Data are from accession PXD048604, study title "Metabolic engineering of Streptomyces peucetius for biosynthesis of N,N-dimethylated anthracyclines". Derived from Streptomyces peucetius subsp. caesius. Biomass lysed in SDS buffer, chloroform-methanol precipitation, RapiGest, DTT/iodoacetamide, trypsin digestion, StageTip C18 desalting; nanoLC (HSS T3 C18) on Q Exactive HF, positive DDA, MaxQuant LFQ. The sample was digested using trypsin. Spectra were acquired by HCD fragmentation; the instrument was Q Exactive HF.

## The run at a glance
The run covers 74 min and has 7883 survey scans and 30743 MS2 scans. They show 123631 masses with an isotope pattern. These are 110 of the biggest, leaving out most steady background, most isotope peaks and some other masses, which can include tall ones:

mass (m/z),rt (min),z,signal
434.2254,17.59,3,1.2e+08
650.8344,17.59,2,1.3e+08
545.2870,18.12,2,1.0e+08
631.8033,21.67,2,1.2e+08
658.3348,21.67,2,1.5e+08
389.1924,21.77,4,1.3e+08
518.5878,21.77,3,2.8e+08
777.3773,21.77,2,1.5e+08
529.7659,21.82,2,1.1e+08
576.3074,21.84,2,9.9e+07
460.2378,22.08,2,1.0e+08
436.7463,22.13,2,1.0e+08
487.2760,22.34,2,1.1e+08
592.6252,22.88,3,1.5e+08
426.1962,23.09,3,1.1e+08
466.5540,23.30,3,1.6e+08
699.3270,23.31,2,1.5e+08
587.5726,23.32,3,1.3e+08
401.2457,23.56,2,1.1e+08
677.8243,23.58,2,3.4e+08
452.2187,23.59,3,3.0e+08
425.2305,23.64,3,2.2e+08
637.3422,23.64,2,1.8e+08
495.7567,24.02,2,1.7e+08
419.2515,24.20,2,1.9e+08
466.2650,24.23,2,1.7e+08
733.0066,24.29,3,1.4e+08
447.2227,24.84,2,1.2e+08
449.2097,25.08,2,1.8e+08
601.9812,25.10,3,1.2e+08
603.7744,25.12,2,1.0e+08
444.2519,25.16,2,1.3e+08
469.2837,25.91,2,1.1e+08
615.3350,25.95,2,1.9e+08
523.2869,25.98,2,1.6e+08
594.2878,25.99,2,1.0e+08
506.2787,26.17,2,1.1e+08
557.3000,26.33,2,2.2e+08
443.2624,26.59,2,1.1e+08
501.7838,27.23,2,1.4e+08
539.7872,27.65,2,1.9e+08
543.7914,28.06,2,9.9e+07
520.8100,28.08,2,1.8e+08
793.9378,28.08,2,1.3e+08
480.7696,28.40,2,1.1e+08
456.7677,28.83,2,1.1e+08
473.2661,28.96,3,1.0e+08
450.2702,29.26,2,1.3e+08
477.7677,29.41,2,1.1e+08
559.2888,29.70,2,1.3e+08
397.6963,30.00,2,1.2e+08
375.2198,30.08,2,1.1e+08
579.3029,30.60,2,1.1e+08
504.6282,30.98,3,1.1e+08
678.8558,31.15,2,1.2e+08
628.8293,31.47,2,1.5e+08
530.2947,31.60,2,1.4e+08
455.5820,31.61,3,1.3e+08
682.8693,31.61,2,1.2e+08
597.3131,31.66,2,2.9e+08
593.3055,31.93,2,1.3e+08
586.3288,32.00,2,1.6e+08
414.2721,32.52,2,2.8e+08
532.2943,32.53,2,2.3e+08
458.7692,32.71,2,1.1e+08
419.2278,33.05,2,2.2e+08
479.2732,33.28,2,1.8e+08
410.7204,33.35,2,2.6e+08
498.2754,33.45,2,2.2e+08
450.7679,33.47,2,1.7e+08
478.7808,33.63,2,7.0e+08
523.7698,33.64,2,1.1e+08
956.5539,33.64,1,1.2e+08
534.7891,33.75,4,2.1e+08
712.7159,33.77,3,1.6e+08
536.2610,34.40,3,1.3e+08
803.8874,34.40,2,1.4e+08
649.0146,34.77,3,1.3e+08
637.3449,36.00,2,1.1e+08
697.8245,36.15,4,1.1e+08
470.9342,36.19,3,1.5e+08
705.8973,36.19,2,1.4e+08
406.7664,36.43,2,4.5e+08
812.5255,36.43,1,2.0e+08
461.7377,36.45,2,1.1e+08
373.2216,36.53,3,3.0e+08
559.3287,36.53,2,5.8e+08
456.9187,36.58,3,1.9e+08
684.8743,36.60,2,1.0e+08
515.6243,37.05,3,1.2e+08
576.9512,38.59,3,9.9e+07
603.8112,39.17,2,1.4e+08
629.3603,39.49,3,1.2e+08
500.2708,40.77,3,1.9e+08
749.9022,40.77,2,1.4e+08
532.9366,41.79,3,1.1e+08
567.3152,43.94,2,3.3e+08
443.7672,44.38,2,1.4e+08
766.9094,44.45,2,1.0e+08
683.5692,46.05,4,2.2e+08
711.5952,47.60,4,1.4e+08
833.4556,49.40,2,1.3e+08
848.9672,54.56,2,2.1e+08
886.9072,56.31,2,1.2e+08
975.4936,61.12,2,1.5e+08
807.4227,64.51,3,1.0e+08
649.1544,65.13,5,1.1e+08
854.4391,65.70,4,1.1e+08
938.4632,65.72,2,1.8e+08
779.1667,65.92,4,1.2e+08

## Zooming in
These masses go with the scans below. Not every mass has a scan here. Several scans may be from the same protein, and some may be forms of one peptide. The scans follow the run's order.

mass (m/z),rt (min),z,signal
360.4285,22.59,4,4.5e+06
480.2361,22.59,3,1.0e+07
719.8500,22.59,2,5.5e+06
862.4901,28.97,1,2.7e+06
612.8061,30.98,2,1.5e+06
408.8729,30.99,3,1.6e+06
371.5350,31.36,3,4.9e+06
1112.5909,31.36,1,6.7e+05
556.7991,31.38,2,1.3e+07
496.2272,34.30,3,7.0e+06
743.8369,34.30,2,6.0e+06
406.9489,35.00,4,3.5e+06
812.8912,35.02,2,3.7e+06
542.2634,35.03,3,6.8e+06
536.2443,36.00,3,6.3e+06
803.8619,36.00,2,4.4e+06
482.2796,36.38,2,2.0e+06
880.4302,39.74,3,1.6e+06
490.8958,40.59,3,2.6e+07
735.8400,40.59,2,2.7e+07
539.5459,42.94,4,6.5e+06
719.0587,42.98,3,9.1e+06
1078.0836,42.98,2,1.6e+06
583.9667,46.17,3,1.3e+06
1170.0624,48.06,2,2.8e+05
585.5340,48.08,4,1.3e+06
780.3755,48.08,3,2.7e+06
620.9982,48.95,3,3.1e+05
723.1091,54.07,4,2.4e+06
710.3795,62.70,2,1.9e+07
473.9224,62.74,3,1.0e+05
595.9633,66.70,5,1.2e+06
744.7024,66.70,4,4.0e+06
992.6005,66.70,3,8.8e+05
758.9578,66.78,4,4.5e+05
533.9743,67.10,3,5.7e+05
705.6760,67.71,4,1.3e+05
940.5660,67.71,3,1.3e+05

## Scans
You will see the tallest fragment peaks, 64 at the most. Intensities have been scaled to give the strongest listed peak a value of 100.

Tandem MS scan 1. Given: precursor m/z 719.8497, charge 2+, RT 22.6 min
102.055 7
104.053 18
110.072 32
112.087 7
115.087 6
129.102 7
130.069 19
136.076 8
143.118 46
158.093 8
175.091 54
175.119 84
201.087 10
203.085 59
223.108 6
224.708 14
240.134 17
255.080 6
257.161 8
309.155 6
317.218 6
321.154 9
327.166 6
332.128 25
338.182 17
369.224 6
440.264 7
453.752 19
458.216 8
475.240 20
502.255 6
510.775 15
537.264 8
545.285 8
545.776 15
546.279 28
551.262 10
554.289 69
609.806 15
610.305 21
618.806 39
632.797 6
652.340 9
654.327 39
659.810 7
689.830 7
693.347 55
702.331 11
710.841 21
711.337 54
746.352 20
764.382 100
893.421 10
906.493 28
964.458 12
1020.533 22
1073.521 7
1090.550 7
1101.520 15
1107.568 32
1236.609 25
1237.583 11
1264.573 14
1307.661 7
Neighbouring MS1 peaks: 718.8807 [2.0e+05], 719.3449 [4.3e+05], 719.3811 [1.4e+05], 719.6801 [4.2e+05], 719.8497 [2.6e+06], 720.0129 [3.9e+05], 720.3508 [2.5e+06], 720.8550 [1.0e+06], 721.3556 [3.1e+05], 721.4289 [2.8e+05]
Peak identities:
ion	m/z
y(1) +R	175.119
y(2) +Y	338.182
y(3) +H	475.240
y(4) +A	546.279
y(5) +F	693.347
y(6) +A	764.382
y(7) +K(+14.02)	906.493
y(7)^2	453.752
y(8) +N	1020.533
y(8)^2	510.775
y(9) +S	1107.568
y(9)^2	554.289
y(10) +E	1236.609
y(10)^2	618.806
y(11) +A	1307.661
y(11)^2	654.327
b(2) +MA	203.085
b(3) +E	332.128
b(7)	746.352
b(8) +F	893.421
b(9) +A	964.458
b(10) +H	1101.520
b(10)^2	551.262
b(11) +Y	1264.573
b(11)^2	632.797
y(1)-NH3	158.093
y(2)-NH3	321.154
y(3)-NH3	458.216
y(8)-NH3^2	502.255
y(9)-NH3	1090.550
y(9)-H2O^2	545.285
y(9)-NH3^2	545.776
y(10)-H2O^2	609.806
y(10)-NH3^2	610.305
a(2)	175.091
a(10)	1073.521
precursor-H2O^2	710.841
precursor-NH3^2	711.337
internal AE	201.087
internal NK(+14.02)	257.161
imm. E	102.055
imm. M	104.053
imm. H	110.072
imm. R-NH3	112.087
imm. Y	136.076
First choice: MAESNK(+14.02)AFAHYR
Chance of being right: 90%
Protein: Small ribosomal subunit protein uS7 (rpsG, A0ABY6I9Y8)

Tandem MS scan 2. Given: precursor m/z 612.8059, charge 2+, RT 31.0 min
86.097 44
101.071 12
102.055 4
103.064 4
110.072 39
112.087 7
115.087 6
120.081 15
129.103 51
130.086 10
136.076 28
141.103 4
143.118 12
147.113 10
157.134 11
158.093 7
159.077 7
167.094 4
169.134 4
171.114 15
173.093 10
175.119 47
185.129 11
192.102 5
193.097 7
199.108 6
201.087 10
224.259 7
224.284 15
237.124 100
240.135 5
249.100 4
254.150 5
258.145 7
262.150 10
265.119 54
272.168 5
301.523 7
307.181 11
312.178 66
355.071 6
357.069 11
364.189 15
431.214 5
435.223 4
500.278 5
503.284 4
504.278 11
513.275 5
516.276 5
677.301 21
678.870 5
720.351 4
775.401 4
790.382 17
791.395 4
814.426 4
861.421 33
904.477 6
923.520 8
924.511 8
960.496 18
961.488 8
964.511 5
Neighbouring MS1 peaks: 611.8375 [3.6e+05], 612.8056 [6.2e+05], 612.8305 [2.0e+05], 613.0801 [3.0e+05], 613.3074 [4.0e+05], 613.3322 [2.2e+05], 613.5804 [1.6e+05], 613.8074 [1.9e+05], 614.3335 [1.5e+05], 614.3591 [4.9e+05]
Peak identities:
ion	m/z
y(1) +R	175.119
y(2) +H	312.178
y(5) +SYD	677.301
y(6) +L	790.382
y(7) +A	861.421
y(7)^2	431.214
y(8) +V	960.496
b(2) +TY	265.119
b(3) +V	364.189
b(4) +A	435.223
y(1)-NH3	158.093
a(2)	237.124
internal VA-CO	143.118
internal AL-CO	157.134
internal VA	171.114
internal AL	185.129
imm. L/I	86.097
imm. H	110.072
imm. R-NH3	112.087
imm. Y	136.076
First choice: TYVALSYDHR
Chance of being right: 99%
Protein: Dihydrolipoamide acetyltransferase component of pyruvate dehydrogenase complex (sucB, A0ABY6I6W8)

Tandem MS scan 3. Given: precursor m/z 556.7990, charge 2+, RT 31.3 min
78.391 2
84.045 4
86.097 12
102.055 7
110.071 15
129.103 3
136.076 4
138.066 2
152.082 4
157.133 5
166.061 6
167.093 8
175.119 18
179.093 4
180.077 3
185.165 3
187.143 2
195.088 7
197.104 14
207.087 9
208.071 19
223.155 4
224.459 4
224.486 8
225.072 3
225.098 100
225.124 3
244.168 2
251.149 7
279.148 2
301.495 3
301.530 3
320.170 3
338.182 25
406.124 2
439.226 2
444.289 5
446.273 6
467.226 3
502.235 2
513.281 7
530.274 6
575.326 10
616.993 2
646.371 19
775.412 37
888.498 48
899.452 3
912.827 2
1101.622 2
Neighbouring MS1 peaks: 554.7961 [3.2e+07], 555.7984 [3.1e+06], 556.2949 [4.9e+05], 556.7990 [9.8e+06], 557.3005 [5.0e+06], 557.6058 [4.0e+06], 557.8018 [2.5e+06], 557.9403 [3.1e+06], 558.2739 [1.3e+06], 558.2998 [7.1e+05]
Peak identities:
ion	m/z
y(1) +R	175.119
y(4) +AVV	444.289
y(6) +AM	646.371
y(7) +E	775.412
y(8) +L	888.498
y(9)^2 +H	513.281
b(2) +SH	225.098
b(3) +L	338.182
b(4) +E	467.226
b(2)-H2O	207.087
b(3)-H2O	320.170
a(2)	197.104
a(4)	439.226
internal HL-CO	223.155
internal HL	251.149
imm. E-H2O	84.045
imm. L/I	86.097
imm. E	102.055
imm. H	110.071
First choice: SHLEAMAVVR
Chance of being right: 99%

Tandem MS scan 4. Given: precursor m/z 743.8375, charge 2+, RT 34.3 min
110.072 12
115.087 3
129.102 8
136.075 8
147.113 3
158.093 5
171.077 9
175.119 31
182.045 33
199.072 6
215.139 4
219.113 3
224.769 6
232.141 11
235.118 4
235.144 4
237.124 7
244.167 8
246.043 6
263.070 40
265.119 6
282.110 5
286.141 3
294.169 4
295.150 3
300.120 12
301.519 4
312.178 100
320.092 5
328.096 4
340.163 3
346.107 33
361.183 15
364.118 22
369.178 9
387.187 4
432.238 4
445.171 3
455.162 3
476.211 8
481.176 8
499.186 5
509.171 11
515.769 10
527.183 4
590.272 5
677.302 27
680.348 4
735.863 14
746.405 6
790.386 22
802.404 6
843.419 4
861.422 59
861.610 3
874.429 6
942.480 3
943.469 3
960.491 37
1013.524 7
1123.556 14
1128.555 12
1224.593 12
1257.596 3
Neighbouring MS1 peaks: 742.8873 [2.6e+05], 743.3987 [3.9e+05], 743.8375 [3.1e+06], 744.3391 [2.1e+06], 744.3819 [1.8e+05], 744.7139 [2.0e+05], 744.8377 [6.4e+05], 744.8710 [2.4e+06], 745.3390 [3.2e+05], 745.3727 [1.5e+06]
Relative to scan 2, the neutral mass is about 262.06 Da heavier. Recurring here: that scan's y(1), y(2), y(5), y(6), y(7) and y(8). Shifted by that mass: that scan's b(2) to 527.183 (b(4) here).
Peak identities:
ion	m/z
y(1) +R	175.119
y(2) +H	312.178
y(4) +YD	590.272
y(5) +S	677.302
y(6) +L	790.386
y(7) +A	861.422
y(8) +V	960.491
y(9) +Y	1123.556
y(10) +T	1224.593
b(2) +DM(+15.99)	263.070
b(3) +T	364.118
b(4) +Y	527.183
y(1)-NH3	158.093
y(2)-H2O	294.169
y(2)-NH3	295.150
y(6)-NH3^2	387.187
y(7)-H2O	843.419
y(8)-H2O	942.480
y(8)-NH3	943.469
b(2)-CH4SO	199.072
b(3)-CH4SO	300.120
b(3)-H2O	346.107
b(4)-H2O	509.171
a(4)	499.186
internal TY-CO	237.124
internal TY	265.119
imm. H	110.072
imm. Y	136.075
First choice: DM(+15.99)TYVALSYDHR
Chance of being right: 99%
Protein: Dihydrolipoamide acetyltransferase component of pyruvate dehydrogenase complex (sucB, A0ABY6I6W8)

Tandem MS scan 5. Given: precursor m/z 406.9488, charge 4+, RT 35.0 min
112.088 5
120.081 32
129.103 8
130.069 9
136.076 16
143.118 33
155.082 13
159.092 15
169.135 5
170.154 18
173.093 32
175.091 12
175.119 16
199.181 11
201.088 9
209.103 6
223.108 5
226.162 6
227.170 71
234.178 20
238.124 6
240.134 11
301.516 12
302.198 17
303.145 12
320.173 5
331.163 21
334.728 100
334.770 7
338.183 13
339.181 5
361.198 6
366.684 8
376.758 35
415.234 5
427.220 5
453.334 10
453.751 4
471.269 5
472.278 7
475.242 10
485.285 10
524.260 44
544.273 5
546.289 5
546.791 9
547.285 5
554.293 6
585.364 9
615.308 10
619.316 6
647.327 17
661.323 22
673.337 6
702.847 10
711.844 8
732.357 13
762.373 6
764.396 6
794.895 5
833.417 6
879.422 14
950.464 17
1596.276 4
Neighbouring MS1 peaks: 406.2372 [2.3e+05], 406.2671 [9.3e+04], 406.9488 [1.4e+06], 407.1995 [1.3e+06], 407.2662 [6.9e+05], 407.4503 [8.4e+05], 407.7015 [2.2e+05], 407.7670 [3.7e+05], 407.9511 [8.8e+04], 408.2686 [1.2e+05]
Against scan 1, the neutral mass is about 186.08 Da heavier. Moved by the same mass: scan 1's y(1) to 361.198 (y(2) here), y(2) to 524.260 (y(3) here), y(3) to 661.323 (y(4) here), y(4) to 732.357 (y(5) here), y(5) to 879.422 (y(6) here).
Peak identities:
ion	m/z
y(2) +RW	361.198
y(3) +Y	524.260
y(4) +H	661.323
y(4)^2	331.163
y(5) +A	732.357
y(5)^2	366.684
y(6) +F	879.422
y(7) +A	950.464
y(8)^2 +K(+14.02)	546.791
y(10)^2 +SN	647.327
y(11)^2 +E	711.844
y(11)-H2O^2	702.847
a(2)	175.091
imm. R-NH3	112.088
imm. F	120.081
imm. Y	136.076
imm. W	159.092
First choice: MAESNK(+14.02)AFAHYRW
Chance of being right: 90%
Protein: Small ribosomal subunit protein uS7 (rpsG, A0ABY6I9Y8)

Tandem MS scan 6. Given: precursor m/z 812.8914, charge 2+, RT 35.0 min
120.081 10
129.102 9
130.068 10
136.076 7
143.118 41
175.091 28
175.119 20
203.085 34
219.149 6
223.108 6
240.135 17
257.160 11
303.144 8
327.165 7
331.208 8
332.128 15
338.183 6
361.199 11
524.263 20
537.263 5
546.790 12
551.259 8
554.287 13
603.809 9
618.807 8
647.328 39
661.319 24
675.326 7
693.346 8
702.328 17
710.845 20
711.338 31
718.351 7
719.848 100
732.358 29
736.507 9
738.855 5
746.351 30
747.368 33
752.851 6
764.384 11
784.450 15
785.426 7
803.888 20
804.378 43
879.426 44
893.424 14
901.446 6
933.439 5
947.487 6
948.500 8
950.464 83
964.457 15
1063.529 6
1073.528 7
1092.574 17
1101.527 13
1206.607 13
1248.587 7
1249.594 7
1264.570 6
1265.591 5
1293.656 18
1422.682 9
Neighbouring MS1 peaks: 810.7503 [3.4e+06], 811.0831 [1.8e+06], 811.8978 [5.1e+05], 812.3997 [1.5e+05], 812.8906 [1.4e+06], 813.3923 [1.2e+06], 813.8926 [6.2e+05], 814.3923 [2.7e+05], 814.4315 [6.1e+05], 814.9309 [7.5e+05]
The same neutral mass as scan 5, at another charge and at about the same time. Recurring here: scan 5's y(2), y(3), y(4), y(5), y(6), y(7), y(8)^2 and y(10)^2.
Peak identities:
ion	m/z
y(2) +RW	361.199
y(3) +Y	524.263
y(4) +H	661.319
y(5) +A	732.358
y(6) +F	879.426
y(7) +A	950.464
y(8) +K(+14.02)	1092.574
y(8)^2	546.790
y(9) +N	1206.607
y(9)^2	603.809
y(10) +S	1293.656
y(10)^2	647.328
y(11) +E	1422.682
y(12)^2 +A	747.368
b(2) +MA	203.085
b(3) +E	332.128
b(7)	746.351
b(8) +F	893.424
b(9) +A	964.457
b(10) +H	1101.527
b(10)^2	551.259
b(11) +Y	1264.570
b(12)^2 +R	710.845
y(7)-NH3	933.439
y(12)-NH3^2	738.855
b(12)-NH3^2	702.328
a(2)	175.091
a(7)	718.351
precursor-H2O^2	803.888
precursor-NH3^2	804.378
internal NK(+14.02)	257.160
imm. F	120.081
imm. Y	136.076
First choice: MAESNK(+14.02)AFAHYRW
Chance of being right: 90%
Protein: Small ribosomal subunit protein uS7 (rpsG, A0ABY6I9Y8)

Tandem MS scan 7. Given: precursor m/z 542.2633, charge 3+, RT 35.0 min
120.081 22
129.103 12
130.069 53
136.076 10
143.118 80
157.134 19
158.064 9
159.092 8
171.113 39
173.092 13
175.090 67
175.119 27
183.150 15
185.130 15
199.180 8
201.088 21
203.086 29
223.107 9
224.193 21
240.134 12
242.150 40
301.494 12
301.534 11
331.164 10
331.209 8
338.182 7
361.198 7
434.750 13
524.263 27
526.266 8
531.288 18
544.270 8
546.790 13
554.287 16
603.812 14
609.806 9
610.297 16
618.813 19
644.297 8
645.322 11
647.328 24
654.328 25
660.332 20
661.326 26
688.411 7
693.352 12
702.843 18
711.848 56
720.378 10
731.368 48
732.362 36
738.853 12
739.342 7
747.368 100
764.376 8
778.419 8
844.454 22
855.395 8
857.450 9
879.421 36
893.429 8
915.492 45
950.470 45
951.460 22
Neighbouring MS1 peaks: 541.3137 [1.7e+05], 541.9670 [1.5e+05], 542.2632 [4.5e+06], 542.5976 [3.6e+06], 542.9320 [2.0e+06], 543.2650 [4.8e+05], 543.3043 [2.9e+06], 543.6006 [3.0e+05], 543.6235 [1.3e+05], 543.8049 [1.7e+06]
The same neutral mass as scan 6, in a different charge state and at about the same time. Shared peaks include that scan's y(4), y(5), y(6), y(7), y(8)^2, y(9)^2, y(10)^2 and y(12)^2.
Peak identities:
ion	m/z
y(2) +RW	361.198
y(3) +Y	524.263
y(4) +H	661.326
y(4)^2	331.164
y(5) +A	732.362
y(6) +F	879.421
y(7) +A	950.470
y(8)^2 +K(+14.02)	546.790
y(9)^2 +N	603.812
y(10)^2 +S	647.328
y(11)^2 +E	711.848
y(12)^2 +A	747.368
b(2) +MA	203.086
b(8)	893.429
y(4)-NH3	644.297
y(11)-H2O^2	702.843
y(12)-NH3^2	738.853
a(2)	175.090
internal AE-CO	173.092
internal AE	201.088
imm. F	120.081
imm. Y	136.076
imm. W	159.092
First choice: MAESNK(+14.02)AFAHYRW
Chance of being right: 90%
Protein: Small ribosomal subunit protein uS7 (rpsG, A0ABY6I9Y8)

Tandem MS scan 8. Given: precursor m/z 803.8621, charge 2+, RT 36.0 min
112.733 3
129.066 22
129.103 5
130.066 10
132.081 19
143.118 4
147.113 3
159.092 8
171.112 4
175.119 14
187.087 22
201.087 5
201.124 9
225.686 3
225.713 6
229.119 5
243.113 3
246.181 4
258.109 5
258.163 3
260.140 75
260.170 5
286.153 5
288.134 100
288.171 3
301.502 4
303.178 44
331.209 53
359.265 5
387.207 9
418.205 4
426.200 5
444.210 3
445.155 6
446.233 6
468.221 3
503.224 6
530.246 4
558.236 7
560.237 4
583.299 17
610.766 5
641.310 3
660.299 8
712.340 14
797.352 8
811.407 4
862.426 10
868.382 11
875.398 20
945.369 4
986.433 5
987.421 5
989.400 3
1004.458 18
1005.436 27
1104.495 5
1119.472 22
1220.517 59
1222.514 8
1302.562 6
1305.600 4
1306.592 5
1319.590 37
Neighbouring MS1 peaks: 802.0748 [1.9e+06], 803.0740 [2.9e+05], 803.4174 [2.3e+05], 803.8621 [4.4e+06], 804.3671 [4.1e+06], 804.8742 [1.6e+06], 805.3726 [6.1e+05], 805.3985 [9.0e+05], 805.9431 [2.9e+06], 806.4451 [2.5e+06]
Peak identities:
ion	m/z
y(1) +R	175.119
y(3) +GV	331.209
y(4) +D	446.233
y(5) +H	583.299
y(6) +E	712.340
y(7) +Y	875.398
y(8) +E	1004.458
y(9) +D	1119.472
y(9)^2	560.237
y(10) +T	1220.517
y(10)^2	610.766
y(11) +V	1319.590
y(11)^2	660.299
b(2) +TW	288.134
b(3) +V	387.207
y(8)-H2O	986.433
y(8)-NH3	987.421
y(11)-NH3	1302.562
a(2)	260.140
internal VT	201.124
internal WV-CO	258.163
internal WV	286.153
imm. W	159.092
First choice: TWVTDEYEHDGVR
Chance of being right: 99%

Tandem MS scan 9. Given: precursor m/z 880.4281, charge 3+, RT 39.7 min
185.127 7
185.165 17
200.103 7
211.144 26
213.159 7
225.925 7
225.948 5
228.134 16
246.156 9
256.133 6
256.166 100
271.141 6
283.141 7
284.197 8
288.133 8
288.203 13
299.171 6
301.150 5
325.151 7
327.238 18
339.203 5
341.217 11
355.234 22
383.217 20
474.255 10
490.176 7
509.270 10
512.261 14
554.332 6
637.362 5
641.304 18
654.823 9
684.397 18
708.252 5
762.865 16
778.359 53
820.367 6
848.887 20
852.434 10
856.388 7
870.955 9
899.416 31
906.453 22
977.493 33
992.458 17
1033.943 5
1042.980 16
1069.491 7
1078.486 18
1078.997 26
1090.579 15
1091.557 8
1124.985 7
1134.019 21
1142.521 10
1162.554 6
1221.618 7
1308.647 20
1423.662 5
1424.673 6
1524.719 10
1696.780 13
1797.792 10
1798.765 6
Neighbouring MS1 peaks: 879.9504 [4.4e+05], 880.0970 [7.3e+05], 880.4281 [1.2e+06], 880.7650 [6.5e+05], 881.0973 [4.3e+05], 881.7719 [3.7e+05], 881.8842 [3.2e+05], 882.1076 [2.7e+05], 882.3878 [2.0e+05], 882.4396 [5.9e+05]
Peak identities:
ion	m/z
y(2) +AR	246.156
y(3) +H	383.217
y(4) +E	512.261
y(5) +E	641.304
y(6) +H	778.359
y(7) +K	906.453
y(8) +A	977.493
y(9) +I	1090.579
y(10) +M	1221.618
y(11) +S	1308.647
y(11)^2	654.823
y(12) +D	1423.662
y(13) +T	1524.719
y(13)^2	762.865
y(14)^2 +D	820.367
y(15) +G	1696.780
y(15)^2	848.887
y(16) +T	1797.792
y(16)^2	899.416
y(17)^2 +W	992.458
y(18)^2 +T	1042.980
y(19)^2 +A	1078.486
y(20)^2 +Q	1142.521
b(3) +AAL	256.166
b(4) +V	355.234
b(6) +QA	554.332
y(19)-H2O^2	1069.491
y(20)-NH3^2	1134.019
b(7)-H2O	637.362
a(4)	327.238
internal AL	185.127
internal LV-CO	185.165
internal QA	200.103
internal LV	213.159
internal VQ	228.134
internal QAT-H2O	283.141
internal ALV	284.197
internal TW	288.133
internal VQA	299.171
internal QAT	301.150
internal LVQ	341.217
y(19)^2 iso1	1078.997
y(12) iso1	1424.673
First choice: AALVQATWTGDTDSMIAKHEEHAR with an M+1 precursor
Chance of being right: 99%

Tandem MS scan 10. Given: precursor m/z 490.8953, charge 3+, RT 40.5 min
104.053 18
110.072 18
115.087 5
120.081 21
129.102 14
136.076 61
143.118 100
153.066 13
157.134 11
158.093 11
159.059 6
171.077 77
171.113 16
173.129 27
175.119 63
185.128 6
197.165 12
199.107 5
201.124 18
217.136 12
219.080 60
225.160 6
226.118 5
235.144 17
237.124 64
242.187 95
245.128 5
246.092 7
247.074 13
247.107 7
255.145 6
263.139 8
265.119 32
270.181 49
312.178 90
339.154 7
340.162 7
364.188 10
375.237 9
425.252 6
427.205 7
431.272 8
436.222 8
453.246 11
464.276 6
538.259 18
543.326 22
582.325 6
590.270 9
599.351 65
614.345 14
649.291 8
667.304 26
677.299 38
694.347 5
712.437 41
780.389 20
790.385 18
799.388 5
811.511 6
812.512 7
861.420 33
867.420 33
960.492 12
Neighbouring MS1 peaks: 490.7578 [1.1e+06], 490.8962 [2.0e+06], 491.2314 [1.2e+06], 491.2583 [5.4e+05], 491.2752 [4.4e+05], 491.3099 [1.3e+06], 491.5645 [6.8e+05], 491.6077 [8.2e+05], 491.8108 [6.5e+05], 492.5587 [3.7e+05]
Against scan 4, this peptide measures about 16.00 Da lighter. Shared peaks include that scan's y(1), y(2), y(4), y(5), y(6), y(7) and y(8). Shifted by that mass: scan 4's b(2) to 247.074.
Peak identities:
ion	m/z
y(1) +R	175.119
y(2) +H	312.178
y(3) +D	427.205
y(4) +Y	590.270
y(5) +S	677.299
y(5)^2	339.154
y(6) +L	790.385
y(7) +A	861.420
y(8) +V	960.492
b(2) +DM	247.074
y(1)-NH3	158.093
a(2)	219.080
internal TYV	364.188
imm. M	104.053
imm. H	110.072
imm. Y	136.076
First choice: DMTYVALSYDHR
Chance of being right: 99%
Protein: Dihydrolipoamide acetyltransferase component of pyruvate dehydrogenase complex (sucB, A0ABY6I6W8)

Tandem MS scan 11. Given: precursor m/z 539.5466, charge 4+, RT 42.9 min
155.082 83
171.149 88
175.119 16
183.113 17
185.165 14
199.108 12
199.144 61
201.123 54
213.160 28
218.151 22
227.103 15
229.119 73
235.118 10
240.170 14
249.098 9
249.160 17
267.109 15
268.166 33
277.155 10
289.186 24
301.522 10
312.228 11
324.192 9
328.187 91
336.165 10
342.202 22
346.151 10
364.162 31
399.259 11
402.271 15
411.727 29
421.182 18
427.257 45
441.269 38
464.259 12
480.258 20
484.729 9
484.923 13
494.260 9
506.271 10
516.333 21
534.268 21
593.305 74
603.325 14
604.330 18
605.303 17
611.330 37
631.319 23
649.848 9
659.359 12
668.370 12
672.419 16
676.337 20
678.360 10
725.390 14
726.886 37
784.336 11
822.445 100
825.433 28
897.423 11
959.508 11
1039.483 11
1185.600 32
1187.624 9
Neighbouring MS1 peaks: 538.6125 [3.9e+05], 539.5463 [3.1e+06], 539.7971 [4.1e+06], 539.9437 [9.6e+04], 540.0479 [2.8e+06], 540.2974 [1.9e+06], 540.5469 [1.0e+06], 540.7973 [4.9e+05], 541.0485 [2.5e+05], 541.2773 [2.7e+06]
Peak identities:
ion	m/z
y(2) +AK	218.151
y(3) +A	289.186
y(4) +I	402.271
y(6) +HE	668.370
y(7) +G	725.390
y(8) +P	822.445
y(8)^2	411.727
y(9) +H	959.508
y(9)^2	480.258
y(11) +PE	1185.600
y(11)^2	593.305
y(12)^2 +L	649.848
y(13)^2 +G	678.360
y(14)^2 +P	726.886
y(14)^3	484.923
b(2) +VV	199.144
b(3) +E	328.187
b(4) +V	427.257
y(2)-NH3	201.123
a(2)	171.149
a(4)	399.259
internal PG	155.082
internal VL-CO	185.165
internal PE-CO	199.108
internal VL	213.160
internal PE	227.103
internal VE	229.119
internal HP	235.118
internal EH-H2O	249.098
internal LY-CO	249.160
internal EH	267.109
internal PGL	268.166
internal LY	277.155
internal EVL-H2O	324.192
internal EVL	342.202
internal PEH-H2O	346.151
internal PEH	364.162
internal EHPG	421.182
internal VEVL	441.269
internal PGLPE	494.260
internal PGHEI	534.268
internal PGHEIA	605.303
internal PGLPEH	631.319
First choice: VVEVLYPGLPEHPGHEIAAK
Chance of being right: 99%

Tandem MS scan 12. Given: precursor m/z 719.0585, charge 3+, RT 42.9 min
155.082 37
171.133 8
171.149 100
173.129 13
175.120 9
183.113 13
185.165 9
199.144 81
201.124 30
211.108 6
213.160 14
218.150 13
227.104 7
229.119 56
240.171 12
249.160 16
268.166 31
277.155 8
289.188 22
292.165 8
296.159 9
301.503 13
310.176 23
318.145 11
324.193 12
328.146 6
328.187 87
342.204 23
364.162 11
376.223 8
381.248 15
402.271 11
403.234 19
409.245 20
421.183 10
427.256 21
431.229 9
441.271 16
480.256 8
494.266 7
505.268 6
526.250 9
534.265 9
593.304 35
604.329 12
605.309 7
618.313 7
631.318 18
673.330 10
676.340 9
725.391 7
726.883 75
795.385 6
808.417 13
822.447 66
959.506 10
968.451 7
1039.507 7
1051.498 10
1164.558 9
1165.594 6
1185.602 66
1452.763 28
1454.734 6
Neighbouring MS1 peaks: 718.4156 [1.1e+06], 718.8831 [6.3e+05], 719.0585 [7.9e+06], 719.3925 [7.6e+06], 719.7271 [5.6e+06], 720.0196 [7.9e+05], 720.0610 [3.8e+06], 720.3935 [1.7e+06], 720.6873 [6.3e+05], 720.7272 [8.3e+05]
Same neutral mass as scan 11, at another charge and at about the same time. Shared peaks include scan 11's y(4), y(7), y(8), y(9), y(9)^2, y(11), y(11)^2 and y(14)^2.
Peak identities:
ion	m/z
y(2) +AK	218.150
y(3) +A	289.188
y(4) +I	402.271
y(7) +GHE	725.391
y(8) +P	822.447
y(9) +H	959.506
y(9)^2	480.256
y(11) +PE	1185.602
y(11)^2	593.304
y(14) +PGL	1452.763
y(14)^2	726.883
y(15)^2 +Y	808.417
b(2) +VV	199.144
b(3) +E	328.187
b(4) +V	427.256
y(2)-NH3	201.124
b(3)-H2O	310.176
b(4)-H2O	409.245
a(2)	171.149
internal PG	155.082
internal VL-CO	185.165
internal VE-H2O	211.108
internal VL	213.160
internal PE	227.104
internal VE	229.119
internal LY-CO	249.160
internal PGL	268.166
internal LY	277.155
internal YPG	318.145
internal EVL-H2O	324.193
internal EVL	342.204
internal PEH	364.162
internal VLY	376.223
internal EHPG	421.183
internal LYPG	431.229
internal VEVL	441.271
internal EVLY	505.268
internal PGHEI	534.265
internal PGHEIA	605.309
internal PGLPEH	631.318
First choice: VVEVLYPGLPEHPGHEIAAK
Chance of being right: 99%

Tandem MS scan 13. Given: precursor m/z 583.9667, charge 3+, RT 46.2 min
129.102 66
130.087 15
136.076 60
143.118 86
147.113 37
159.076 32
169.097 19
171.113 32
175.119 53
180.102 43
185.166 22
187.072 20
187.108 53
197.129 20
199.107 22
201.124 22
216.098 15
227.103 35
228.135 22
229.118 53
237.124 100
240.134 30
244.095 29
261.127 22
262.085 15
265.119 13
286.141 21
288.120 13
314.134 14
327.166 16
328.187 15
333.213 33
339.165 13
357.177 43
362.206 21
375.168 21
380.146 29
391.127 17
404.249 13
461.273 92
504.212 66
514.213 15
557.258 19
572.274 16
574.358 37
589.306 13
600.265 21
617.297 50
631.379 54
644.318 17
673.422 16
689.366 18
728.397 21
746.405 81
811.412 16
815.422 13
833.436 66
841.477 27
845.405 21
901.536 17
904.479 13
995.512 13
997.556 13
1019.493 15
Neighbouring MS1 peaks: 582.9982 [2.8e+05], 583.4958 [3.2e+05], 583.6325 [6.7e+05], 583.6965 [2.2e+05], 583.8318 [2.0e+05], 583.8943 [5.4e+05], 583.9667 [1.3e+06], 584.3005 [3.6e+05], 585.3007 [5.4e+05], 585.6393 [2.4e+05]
Peak identities:
ion	m/z
y(1) +K	147.113
y(3) +SV	333.213
y(4) +A	404.249
y(5) +G	461.273
y(6) +L	574.358
y(7) +G	631.379
y(8) +N(+0.98)	746.405
y(9) +S	833.436
y(10) +A	904.479
y(11) +D	1019.493
b(2) +LM(+15.99)	261.127
b(3) +N	375.168
b(4) +E	504.212
b(5) +L	617.297
b(7) +LD	845.405
y(1)-H2O	129.102
y(1)-NH3	130.087
y(8)-H2O	728.397
y(9)-H2O	815.422
b(2)-CH4SO	197.129
b(5)-NH3	600.265
a(5)	589.306
internal GAS	216.098
internal GLG	228.135
internal N(+0.98)GL	286.141
internal NEL-H2O	339.165
internal NEL	357.177
internal M(+15.99)NE	391.127
First choice: LM(+15.99)NELLDASN(+0.98)GLGASVK with an M+1 precursor
Chance of being right: 90%
Protein: Small ribosomal subunit protein uS7 (rpsG, A0ABY6I9Y8)

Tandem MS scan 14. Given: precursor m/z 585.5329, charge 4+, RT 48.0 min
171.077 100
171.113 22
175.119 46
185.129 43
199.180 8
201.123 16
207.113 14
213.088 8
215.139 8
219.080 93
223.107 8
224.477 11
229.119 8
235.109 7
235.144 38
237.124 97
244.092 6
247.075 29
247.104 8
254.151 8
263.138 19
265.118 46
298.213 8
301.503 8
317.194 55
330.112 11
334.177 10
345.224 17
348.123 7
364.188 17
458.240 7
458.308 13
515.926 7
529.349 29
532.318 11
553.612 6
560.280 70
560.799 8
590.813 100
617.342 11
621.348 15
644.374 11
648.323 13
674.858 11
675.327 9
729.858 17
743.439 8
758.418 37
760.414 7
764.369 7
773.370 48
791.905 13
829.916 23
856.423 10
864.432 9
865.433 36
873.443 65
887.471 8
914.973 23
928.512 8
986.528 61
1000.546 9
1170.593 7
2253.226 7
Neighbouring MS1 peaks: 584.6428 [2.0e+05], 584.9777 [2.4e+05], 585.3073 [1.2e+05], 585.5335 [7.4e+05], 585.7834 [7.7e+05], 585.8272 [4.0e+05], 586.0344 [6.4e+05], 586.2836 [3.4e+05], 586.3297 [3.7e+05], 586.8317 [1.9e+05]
Against scan 10, the neutral mass is about 868.44 Da heavier. Recurring here: scan 10's b(2) and y(1). Shifted by that mass, divided by the ion's charge: scan 10's y(5)^2 to 773.370 (y(14)^2 here).
Peak identities:
ion	m/z
y(1) +R	175.119
y(3) +AA	317.194
y(6) +GAD	560.280
y(11)^2	590.813
y(12)^2 +D	648.323
y(13)^2 +Y	729.858
y(14)^2 +S	773.370
y(14)^3	515.926
y(15)^2 +L	829.916
y(15)^3	553.612
y(16)^2 +A	865.433
y(17)^2 +V	914.973
b(2) +DM	247.075
b(3) +T	348.123
y(14)-H2O^2	764.369
y(16)-H2O^2	856.423
b(3)-H2O	330.112
a(2)	219.080
internal VA	171.113
internal AL	185.129
internal LS	201.123
internal YV-CO	235.144
internal TY-CO	237.124
internal DGA	244.092
internal YV	263.138
internal TY	265.118
internal YVA	334.177
internal TYV	364.188
First choice: DMTYVALSYDHRLVDGADAAR
Chance of being right: 99%
Protein: Dihydrolipoamide acetyltransferase component of pyruvate dehydrogenase complex (sucB, A0ABY6I6W8)

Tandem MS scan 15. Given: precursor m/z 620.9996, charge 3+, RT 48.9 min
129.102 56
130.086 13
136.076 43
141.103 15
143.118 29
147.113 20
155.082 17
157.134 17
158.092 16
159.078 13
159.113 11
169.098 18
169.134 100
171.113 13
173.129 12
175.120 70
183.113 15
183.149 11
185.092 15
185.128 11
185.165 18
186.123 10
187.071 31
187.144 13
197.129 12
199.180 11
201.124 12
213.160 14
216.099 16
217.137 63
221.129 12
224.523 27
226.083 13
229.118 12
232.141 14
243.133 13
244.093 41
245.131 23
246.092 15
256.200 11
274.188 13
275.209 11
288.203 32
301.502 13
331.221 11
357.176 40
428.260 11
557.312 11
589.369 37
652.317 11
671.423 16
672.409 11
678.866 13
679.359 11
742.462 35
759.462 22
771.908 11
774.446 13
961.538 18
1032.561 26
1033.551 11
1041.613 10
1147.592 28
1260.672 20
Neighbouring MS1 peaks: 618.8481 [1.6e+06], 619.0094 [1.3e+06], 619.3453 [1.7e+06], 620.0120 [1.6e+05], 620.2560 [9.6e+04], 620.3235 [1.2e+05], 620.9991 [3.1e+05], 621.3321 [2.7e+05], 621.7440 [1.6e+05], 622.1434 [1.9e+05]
Peak identities:
ion	m/z
y(1) +K	147.113
y(2) +K	275.209
y(6)	589.369
y(8) +GL	759.462
y(10) +SN(+0.98)	961.538
y(11) +A	1032.561
y(12) +D	1147.592
y(13) +L	1260.672
b(2) +LM	245.131
y(1)-H2O	129.102
y(1)-NH3	130.086
y(14)-NH3^2	678.866
a(2)	217.137
internal GAS	216.099
internal NEL	357.176
First choice: LMNELLDASN(+0.98)GLGASVKK
Chance of being right: 95%
Protein: Small ribosomal subunit protein uS7 (rpsG, A0ABY6I9Y8)

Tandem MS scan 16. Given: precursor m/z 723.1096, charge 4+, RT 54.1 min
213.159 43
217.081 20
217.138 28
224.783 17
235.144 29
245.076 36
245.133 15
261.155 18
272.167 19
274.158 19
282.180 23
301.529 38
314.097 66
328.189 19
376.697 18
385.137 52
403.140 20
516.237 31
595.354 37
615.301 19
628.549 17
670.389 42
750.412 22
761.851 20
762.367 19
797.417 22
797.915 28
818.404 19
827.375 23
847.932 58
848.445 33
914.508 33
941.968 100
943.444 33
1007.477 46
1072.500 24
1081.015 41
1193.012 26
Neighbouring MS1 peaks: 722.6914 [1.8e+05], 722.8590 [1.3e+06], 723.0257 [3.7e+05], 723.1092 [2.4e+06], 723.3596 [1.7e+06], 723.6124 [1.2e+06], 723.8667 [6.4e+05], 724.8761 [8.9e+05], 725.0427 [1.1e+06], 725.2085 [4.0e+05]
Peak identities:
ion	m/z
y(5)	595.354
y(7) +RY	914.508
y(13)^2	797.417
y(14)^2 +T	847.932
y(16)^2 +GM	941.968
y(17)^2 +M	1007.477
y(18)^2 +F	1081.015
b(2) +LV	213.159
b(3) +D	328.189
b(6) +ESA	615.301
y(18)-NH3^2	1072.500
y(13)^2 iso1	797.915
First choice: LVDESALFMGMTAENLHDRYPHITK with an M+1 precursor
Chance of being right: 90%

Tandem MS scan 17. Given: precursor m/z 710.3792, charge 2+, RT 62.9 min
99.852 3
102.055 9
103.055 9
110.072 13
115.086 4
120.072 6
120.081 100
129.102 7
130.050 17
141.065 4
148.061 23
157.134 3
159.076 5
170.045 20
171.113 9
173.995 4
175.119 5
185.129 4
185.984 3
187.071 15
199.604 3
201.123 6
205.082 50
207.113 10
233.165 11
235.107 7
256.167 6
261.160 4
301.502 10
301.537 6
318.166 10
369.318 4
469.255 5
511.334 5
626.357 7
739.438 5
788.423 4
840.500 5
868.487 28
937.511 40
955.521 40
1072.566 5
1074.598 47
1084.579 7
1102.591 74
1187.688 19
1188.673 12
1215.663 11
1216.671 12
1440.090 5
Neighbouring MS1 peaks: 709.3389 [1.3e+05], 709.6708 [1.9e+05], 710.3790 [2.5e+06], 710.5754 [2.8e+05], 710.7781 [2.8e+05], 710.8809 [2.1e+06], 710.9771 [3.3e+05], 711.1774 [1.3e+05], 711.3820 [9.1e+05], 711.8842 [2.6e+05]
Peak identities:
ion	m/z
y(1) +E	148.061
y(2) +G	205.082
y(3) +I	318.166
b(3) +AAI	256.167
b(5) +VR	511.334
b(6) +D	626.357
b(7) +L	739.438
b(8) +E	868.487
b(9) +S	955.521
b(10) +F	1102.591
b(11) +I	1215.663
y(1)-H2O	130.050
y(2)-H2O	187.071
b(9)-H2O	937.511
b(9)-H2O^2	469.255
b(10)-H2O	1084.579
a(2)	115.086
a(10)	1074.598
internal AI-CO	157.134
internal IG	171.113
internal AI	185.129
internal SF-CO	207.113
internal FI-CO	233.165
internal SF	235.107
internal FI	261.160
imm. E	102.055
imm. F	120.081
b(11) iso1	1216.671
First choice: AAIVRDLESFIGE
Chance of being right: 99%

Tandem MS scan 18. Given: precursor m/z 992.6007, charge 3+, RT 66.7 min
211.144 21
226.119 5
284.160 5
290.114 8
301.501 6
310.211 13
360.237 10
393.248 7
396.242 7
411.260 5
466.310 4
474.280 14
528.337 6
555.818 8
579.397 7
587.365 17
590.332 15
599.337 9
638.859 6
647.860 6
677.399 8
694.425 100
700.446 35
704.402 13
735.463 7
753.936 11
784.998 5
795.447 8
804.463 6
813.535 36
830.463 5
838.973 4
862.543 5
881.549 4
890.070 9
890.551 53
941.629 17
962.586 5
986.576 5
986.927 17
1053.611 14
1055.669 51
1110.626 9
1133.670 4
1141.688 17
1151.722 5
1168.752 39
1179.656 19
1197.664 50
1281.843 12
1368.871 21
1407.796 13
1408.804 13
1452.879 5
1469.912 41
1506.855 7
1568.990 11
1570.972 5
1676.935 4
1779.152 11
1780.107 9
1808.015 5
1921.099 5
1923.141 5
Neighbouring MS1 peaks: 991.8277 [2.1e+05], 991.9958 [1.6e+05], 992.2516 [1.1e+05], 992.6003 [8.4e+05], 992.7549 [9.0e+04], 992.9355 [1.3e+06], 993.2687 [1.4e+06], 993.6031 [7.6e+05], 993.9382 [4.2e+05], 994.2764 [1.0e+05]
Peak identities:
ion	m/z
y(3) +GKR	360.237
y(4) +N	474.280
y(5) +L	587.365
y(6) +L	700.446
y(7) +I	813.535
y(8) +K	941.629
y(9) +N	1055.669
y(9)^2	528.337
y(10) +I	1168.752
y(11) +L	1281.843
y(12) +S	1368.871
y(13) +T	1469.912
y(13)^2	735.463
y(14) +V	1568.990
y(14)^2	784.998
y(16) +PL	1779.152
y(16)^2	890.070
y(18) +GS	1923.141
y(21)^2 +PVY	1141.688
b(4)	466.310
b(5) +I	579.397
b(6) +D	694.425
b(7)^2 +P	396.242
b(8) +V	890.551
b(9) +Y	1053.611
b(10) +G	1110.626
b(10)^2	555.818
b(11) +S	1197.664
b(11)^2	599.337
b(12)^2 +P	647.860
b(13) +L	1407.796
b(13)^2	704.402
b(14) +V	1506.855
b(14)^2	753.936
b(15)^2 +T	804.463
b(17) +SL	1808.015
b(18) +I	1921.099
y(10)-NH3	1151.722
y(13)-NH3	1452.879
y(16)-NH3^2	881.549
b(6)-NH3	677.399
b(11)-H2O	1179.656
b(11)-H2O^2	590.332
b(12)-H2O^2	638.859
b(15)-H2O^2	795.447
b(16)-H2O	1676.935
b(16)-H2O^2	838.973
precursor-H2O^3	986.576
precursor-NH3^3	986.927
internal PL	211.144
internal PVI	310.211
internal PLVT	411.260
b(13) iso1	1408.804
First choice: RPVIIDPVYGSPLVTSLINKILLNGKR
Chance of being right: 99%
Protein: Small ribosomal subunit protein uS7 (rpsG, A0ABY6I9Y8)

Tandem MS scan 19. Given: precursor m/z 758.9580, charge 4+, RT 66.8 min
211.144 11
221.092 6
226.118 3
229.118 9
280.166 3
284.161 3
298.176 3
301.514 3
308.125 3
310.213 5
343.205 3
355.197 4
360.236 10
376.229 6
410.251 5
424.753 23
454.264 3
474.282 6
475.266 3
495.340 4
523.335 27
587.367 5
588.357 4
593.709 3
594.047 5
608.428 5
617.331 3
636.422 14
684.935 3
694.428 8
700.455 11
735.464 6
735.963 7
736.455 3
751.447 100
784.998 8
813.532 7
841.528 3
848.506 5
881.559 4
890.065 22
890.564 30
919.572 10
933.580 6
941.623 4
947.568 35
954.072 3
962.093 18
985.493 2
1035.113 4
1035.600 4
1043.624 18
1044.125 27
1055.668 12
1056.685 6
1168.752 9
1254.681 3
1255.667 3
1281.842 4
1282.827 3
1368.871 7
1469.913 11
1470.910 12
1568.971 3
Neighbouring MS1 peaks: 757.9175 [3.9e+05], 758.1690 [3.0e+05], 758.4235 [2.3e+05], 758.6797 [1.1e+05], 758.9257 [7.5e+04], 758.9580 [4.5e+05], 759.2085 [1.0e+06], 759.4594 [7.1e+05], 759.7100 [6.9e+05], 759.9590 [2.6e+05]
Relative to scan 18, the neutral mass is about 57.02 Da heavier. Recurring here: scan 18's y(10), y(11), y(12), y(13), y(13)^2, y(14), y(14)^2 and y(16)^2. Shifted by that mass, divided by the ion's charge: that scan's b(4) to 523.335, b(5) to 636.422, b(6) to 751.447, b(7)^2 to 424.753, b(8) to 947.568.
Peak identities:
ion	m/z
y(3) +GKR	360.236
y(4) +N	474.282
y(5) +L	587.367
y(6) +L	700.455
y(7) +I	813.532
y(8) +K	941.623
y(9) +N	1055.668
y(10) +I	1168.752
y(11) +L	1281.842
y(12) +S	1368.871
y(12)^2	684.935
y(13) +T	1469.913
y(13)^2	735.464
y(14) +V	1568.971
y(14)^2	784.998
y(15)^2 +L	841.528
y(16)^2 +P	890.065
y(16)^3	593.709
y(17)^2 +S	933.580
y(18)^2 +G	962.093
y(19)^2 +Y	1043.624
b(3) +(+57.02)-RPV	410.251
b(4) +I	523.335
b(5) +I	636.422
b(6) +D	751.447
b(6)^2	376.229
b(7) +P	848.506
b(7)^2	424.753
b(8) +V	947.568
b(11) +YGS	1254.681
y(3)-NH3	343.205
y(16)-NH3^2	881.559
y(19)-NH3^2	1035.113
a(4)	495.340
a(5)	608.428
a(8)	919.572
internal PL	211.144
internal YG	221.092
internal ID	229.118
internal SPL-H2O	280.166
internal SPL	298.176
internal YGS	308.125
internal PVI	310.213
internal GSPL	355.197
y(16)^3 iso1	594.047
y(13)^2 iso1	735.963
y(16)^2 iso1	890.564
y(19)^2 iso1	1044.125
y(13) iso1	1470.910
First choice: (+57.02)-RPVIIDPVYGSPLVTSLINKILLNGKR
Chance of being right: 70%
Protein: Small ribosomal subunit protein uS7 (rpsG, A0ABY6I9Y8), if the peptide is right

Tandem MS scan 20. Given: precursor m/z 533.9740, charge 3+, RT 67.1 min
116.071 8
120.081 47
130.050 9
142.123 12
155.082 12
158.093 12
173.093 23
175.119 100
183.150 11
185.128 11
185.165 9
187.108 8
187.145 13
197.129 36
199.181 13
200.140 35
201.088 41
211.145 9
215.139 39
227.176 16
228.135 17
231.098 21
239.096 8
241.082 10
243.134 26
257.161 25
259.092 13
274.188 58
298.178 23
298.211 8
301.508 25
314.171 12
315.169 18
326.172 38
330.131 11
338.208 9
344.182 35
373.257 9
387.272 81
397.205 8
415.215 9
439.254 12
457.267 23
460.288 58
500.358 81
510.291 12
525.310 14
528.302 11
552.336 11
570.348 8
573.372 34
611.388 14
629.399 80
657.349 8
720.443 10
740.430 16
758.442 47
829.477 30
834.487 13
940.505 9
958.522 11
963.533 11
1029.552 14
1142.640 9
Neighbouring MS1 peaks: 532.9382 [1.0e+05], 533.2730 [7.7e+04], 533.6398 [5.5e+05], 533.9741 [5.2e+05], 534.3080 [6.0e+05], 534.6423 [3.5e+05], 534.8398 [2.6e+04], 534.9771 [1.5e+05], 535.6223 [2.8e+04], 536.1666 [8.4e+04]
Peak identities:
ion	m/z
y(1) +R	175.119
y(2) +V	274.188
y(3) +L	387.272
y(4) +L	500.358
y(5) +E	629.399
y(6) +E	758.442
y(7) +A	829.477
y(8) +E	958.522
y(9) +A	1029.552
y(10) +L	1142.640
b(2) +LT	215.139
b(3) +E	344.182
b(4) +I	457.267
b(5) +L	570.348
y(1)-NH3	158.093
y(2)-NH3	257.161
y(5)-H2O	611.388
y(6)-H2O	740.430
y(8)-H2O	940.505
b(2)-H2O	197.129
b(3)-H2O	326.172
b(4)-H2O	439.254
b(5)-H2O	552.336
a(2)	187.145
internal AE-CO	173.093
internal LA	185.128
internal IL-CO	199.181
internal AE	201.088
internal IL	227.176
internal TE	231.098
internal EE-H2O	241.082
internal EI	243.134
internal EE	259.092
internal ILA	298.211
internal LAE	314.171
internal EAE	330.131
First choice: LTEILAEAEELLVR with an M+1 precursor
Chance of being right: 99%

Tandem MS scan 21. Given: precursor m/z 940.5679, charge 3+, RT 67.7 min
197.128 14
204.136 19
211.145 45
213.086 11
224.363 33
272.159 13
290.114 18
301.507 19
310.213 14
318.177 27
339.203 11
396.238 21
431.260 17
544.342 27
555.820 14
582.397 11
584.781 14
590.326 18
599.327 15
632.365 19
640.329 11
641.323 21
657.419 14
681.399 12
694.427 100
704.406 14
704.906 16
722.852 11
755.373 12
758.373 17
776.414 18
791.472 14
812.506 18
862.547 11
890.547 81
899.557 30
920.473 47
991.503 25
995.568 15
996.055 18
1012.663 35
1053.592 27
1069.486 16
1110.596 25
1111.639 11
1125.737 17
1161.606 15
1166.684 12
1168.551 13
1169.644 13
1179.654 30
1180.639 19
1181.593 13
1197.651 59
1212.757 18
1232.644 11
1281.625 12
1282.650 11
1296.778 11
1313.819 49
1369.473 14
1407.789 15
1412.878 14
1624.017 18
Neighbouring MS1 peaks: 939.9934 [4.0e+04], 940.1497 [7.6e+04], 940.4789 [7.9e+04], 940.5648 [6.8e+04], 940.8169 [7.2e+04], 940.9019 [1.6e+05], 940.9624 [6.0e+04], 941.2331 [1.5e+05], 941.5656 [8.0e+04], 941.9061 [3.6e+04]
Compared with scan 18, this peptide measures about 156.10 Da lighter. Recurring here: that scan's b(7)^2, b(8), b(9), b(10)^2, b(11), b(11)^2, b(13) and b(13)^2. Shifted by that mass: that scan's y(3) to 204.136 (y(2) here), y(4) to 318.177 (y(3) here), y(5) to 431.260 (y(4) here), y(6) to 544.342 (y(5) here), y(9) to 899.557 (y(8) here).
Peak identities:
ion	m/z
y(2) +GK	204.136
y(3) +N	318.177
y(4) +L	431.260
y(5) +L	544.342
y(6) +I	657.419
y(8) +NK	899.557
y(9) +I	1012.663
y(10) +L	1125.737
y(11) +S	1212.757
y(12) +T	1313.819
y(13) +V	1412.878
b(6)	694.427
b(7) +P	791.472
b(7)^2	396.238
b(8) +V	890.547
b(9) +Y	1053.592
b(10)^2 +G	555.820
b(11) +S	1197.651
b(11)^2	599.327
b(13) +PL	1407.789
b(13)^2	704.406
y(12)-NH3	1296.778
b(6)-NH3^2	339.203
b(11)-H2O	1179.654
b(11)-NH3	1180.639
b(11)-H2O^2	590.326
a(8)	862.547
internal PV	197.128
internal PL	211.145
internal DP	213.086
internal PVI	310.213
b(13)^2 iso1	704.906
First choice: RPVIIDPVYGSPLVTSLINKILLNGK
Chance of being right: 99%
Protein: Small ribosomal subunit protein uS7 (rpsG, A0ABY6I9Y8)
Another precursor seems to contribute: AAAQGQLDAGADVIYAAAGLAGSGSIEATAK [z=3] - y(8) 776.414, y(11) 991.503, b(12) 1069.486, y(13) 1161.606, b(13) 1168.551, y(14) 1232.644

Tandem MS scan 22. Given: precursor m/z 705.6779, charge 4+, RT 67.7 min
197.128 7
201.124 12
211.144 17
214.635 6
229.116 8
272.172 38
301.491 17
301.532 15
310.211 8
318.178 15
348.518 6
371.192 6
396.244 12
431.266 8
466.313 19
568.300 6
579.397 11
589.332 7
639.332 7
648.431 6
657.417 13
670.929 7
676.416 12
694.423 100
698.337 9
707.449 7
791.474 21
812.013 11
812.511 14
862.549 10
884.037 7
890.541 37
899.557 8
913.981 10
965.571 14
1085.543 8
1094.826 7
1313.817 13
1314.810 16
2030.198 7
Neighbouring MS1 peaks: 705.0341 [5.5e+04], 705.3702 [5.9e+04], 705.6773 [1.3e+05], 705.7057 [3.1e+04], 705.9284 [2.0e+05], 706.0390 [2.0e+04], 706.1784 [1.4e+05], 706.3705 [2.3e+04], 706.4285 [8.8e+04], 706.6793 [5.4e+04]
The same neutral mass as scan 21, in a different charge state and at about the same time. The peaks in common include that scan's b(7), b(7)^2, b(8), y(3), y(4), y(6), y(8) and y(12).
Peak identities:
ion	m/z
y(3) +NGK	318.178
y(4) +L	431.266
y(6) +IL	657.417
y(8) +NK	899.557
y(12)	1313.817
y(15)^2 +PLV	812.013
y(17)^2 +GS	884.037
y(18)^2 +Y	965.571
b(4)	466.313
b(5) +I	579.397
b(6) +D	694.423
b(7) +P	791.474
b(7)^2	396.244
b(8) +V	890.541
b(6)-H2O	676.416
a(8)	862.549
internal PV	197.128
internal VT	201.124
internal PL	211.144
internal ID	229.116
internal PVI	310.211
y(15)^2 iso1	812.511
y(12) iso1	1314.810
First choice: RPVIIDPVYGSPLVTSLINKILLNGK
Chance of being right: 90%
Protein: Small ribosomal subunit protein uS7 (rpsG, A0ABY6I9Y8)

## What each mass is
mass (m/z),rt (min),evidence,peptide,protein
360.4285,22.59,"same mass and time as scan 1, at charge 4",MAESNK(+14.02)AFAHYR,rpsG
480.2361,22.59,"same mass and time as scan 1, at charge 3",MAESNK(+14.02)AFAHYR,rpsG
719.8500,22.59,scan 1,MAESNK(+14.02)AFAHYR,rpsG
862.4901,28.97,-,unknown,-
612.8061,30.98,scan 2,TYVALSYDHR,sucB
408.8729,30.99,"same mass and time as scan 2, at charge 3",TYVALSYDHR,sucB
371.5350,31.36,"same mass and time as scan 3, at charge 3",SHLEAMAVVR,-
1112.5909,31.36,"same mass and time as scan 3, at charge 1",SHLEAMAVVR,-
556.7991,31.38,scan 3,SHLEAMAVVR,-
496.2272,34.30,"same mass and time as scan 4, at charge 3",DM(+15.99)TYVALSYDHR,sucB
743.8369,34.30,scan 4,DM(+15.99)TYVALSYDHR,sucB
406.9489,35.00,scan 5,MAESNK(+14.02)AFAHYRW,rpsG
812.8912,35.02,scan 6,MAESNK(+14.02)AFAHYRW,rpsG
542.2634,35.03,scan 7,MAESNK(+14.02)AFAHYRW,rpsG
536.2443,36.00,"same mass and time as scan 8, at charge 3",TWVTDEYEHDGVR,-
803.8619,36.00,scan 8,TWVTDEYEHDGVR,-
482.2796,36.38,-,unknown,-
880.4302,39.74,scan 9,AALVQATWTGDTDSMIAKHEEHAR with an M+1 precursor,-
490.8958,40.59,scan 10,DMTYVALSYDHR,sucB
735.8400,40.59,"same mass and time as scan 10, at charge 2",DMTYVALSYDHR,sucB
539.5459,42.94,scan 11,VVEVLYPGLPEHPGHEIAAK,-
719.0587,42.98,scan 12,VVEVLYPGLPEHPGHEIAAK,-
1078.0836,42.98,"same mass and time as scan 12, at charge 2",VVEVLYPGLPEHPGHEIAAK,-
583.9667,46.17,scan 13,LM(+15.99)NELLDASN(+0.98)GLGASVK with an M+1 precursor,rpsG
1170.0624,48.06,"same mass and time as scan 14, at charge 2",DMTYVALSYDHRLVDGADAAR,sucB
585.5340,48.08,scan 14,DMTYVALSYDHRLVDGADAAR,sucB
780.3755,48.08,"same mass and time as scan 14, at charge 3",DMTYVALSYDHRLVDGADAAR,sucB
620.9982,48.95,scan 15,LMNELLDASN(+0.98)GLGASVKK,rpsG
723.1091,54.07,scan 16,LVDESALFMGMTAENLHDRYPHITK with an M+1 precursor,-
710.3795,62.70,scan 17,AAIVRDLESFIGE,-
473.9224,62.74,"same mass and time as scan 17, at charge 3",AAIVRDLESFIGE,-
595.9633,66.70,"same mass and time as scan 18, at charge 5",RPVIIDPVYGSPLVTSLINKILLNGKR,rpsG
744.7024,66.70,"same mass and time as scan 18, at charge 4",RPVIIDPVYGSPLVTSLINKILLNGKR,rpsG
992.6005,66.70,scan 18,RPVIIDPVYGSPLVTSLINKILLNGKR,rpsG
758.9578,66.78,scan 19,(+57.02)-RPVIIDPVYGSPLVTSLINKILLNGKR (uncertain),"rpsG, if the peptide is right"
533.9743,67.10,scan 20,LTEILAEAEELLVR with an M+1 precursor,-
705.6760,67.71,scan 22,RPVIIDPVYGSPLVTSLINKILLNGK,rpsG
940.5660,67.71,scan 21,RPVIIDPVYGSPLVTSLINKILLNGK,rpsG

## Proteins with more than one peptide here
- Scans 1, 5, 6, 7, 13, 15, 18, 21 and 22: 6 peptides of Small ribosomal subunit protein uS7 (rpsG, A0ABY6I9Y8). These scans cover residues 10-36, 120-137 and 144-156 of its 156 residues. Scan 19 may belong here too.
- Scans 2, 4, 10 and 14: 3 peptides of Dihydrolipoamide acetyltransferase component of pyruvate dehydrogenase complex (sucB, A0ABY6I6W8). These scans cover residues 567-587 of its 607 residues.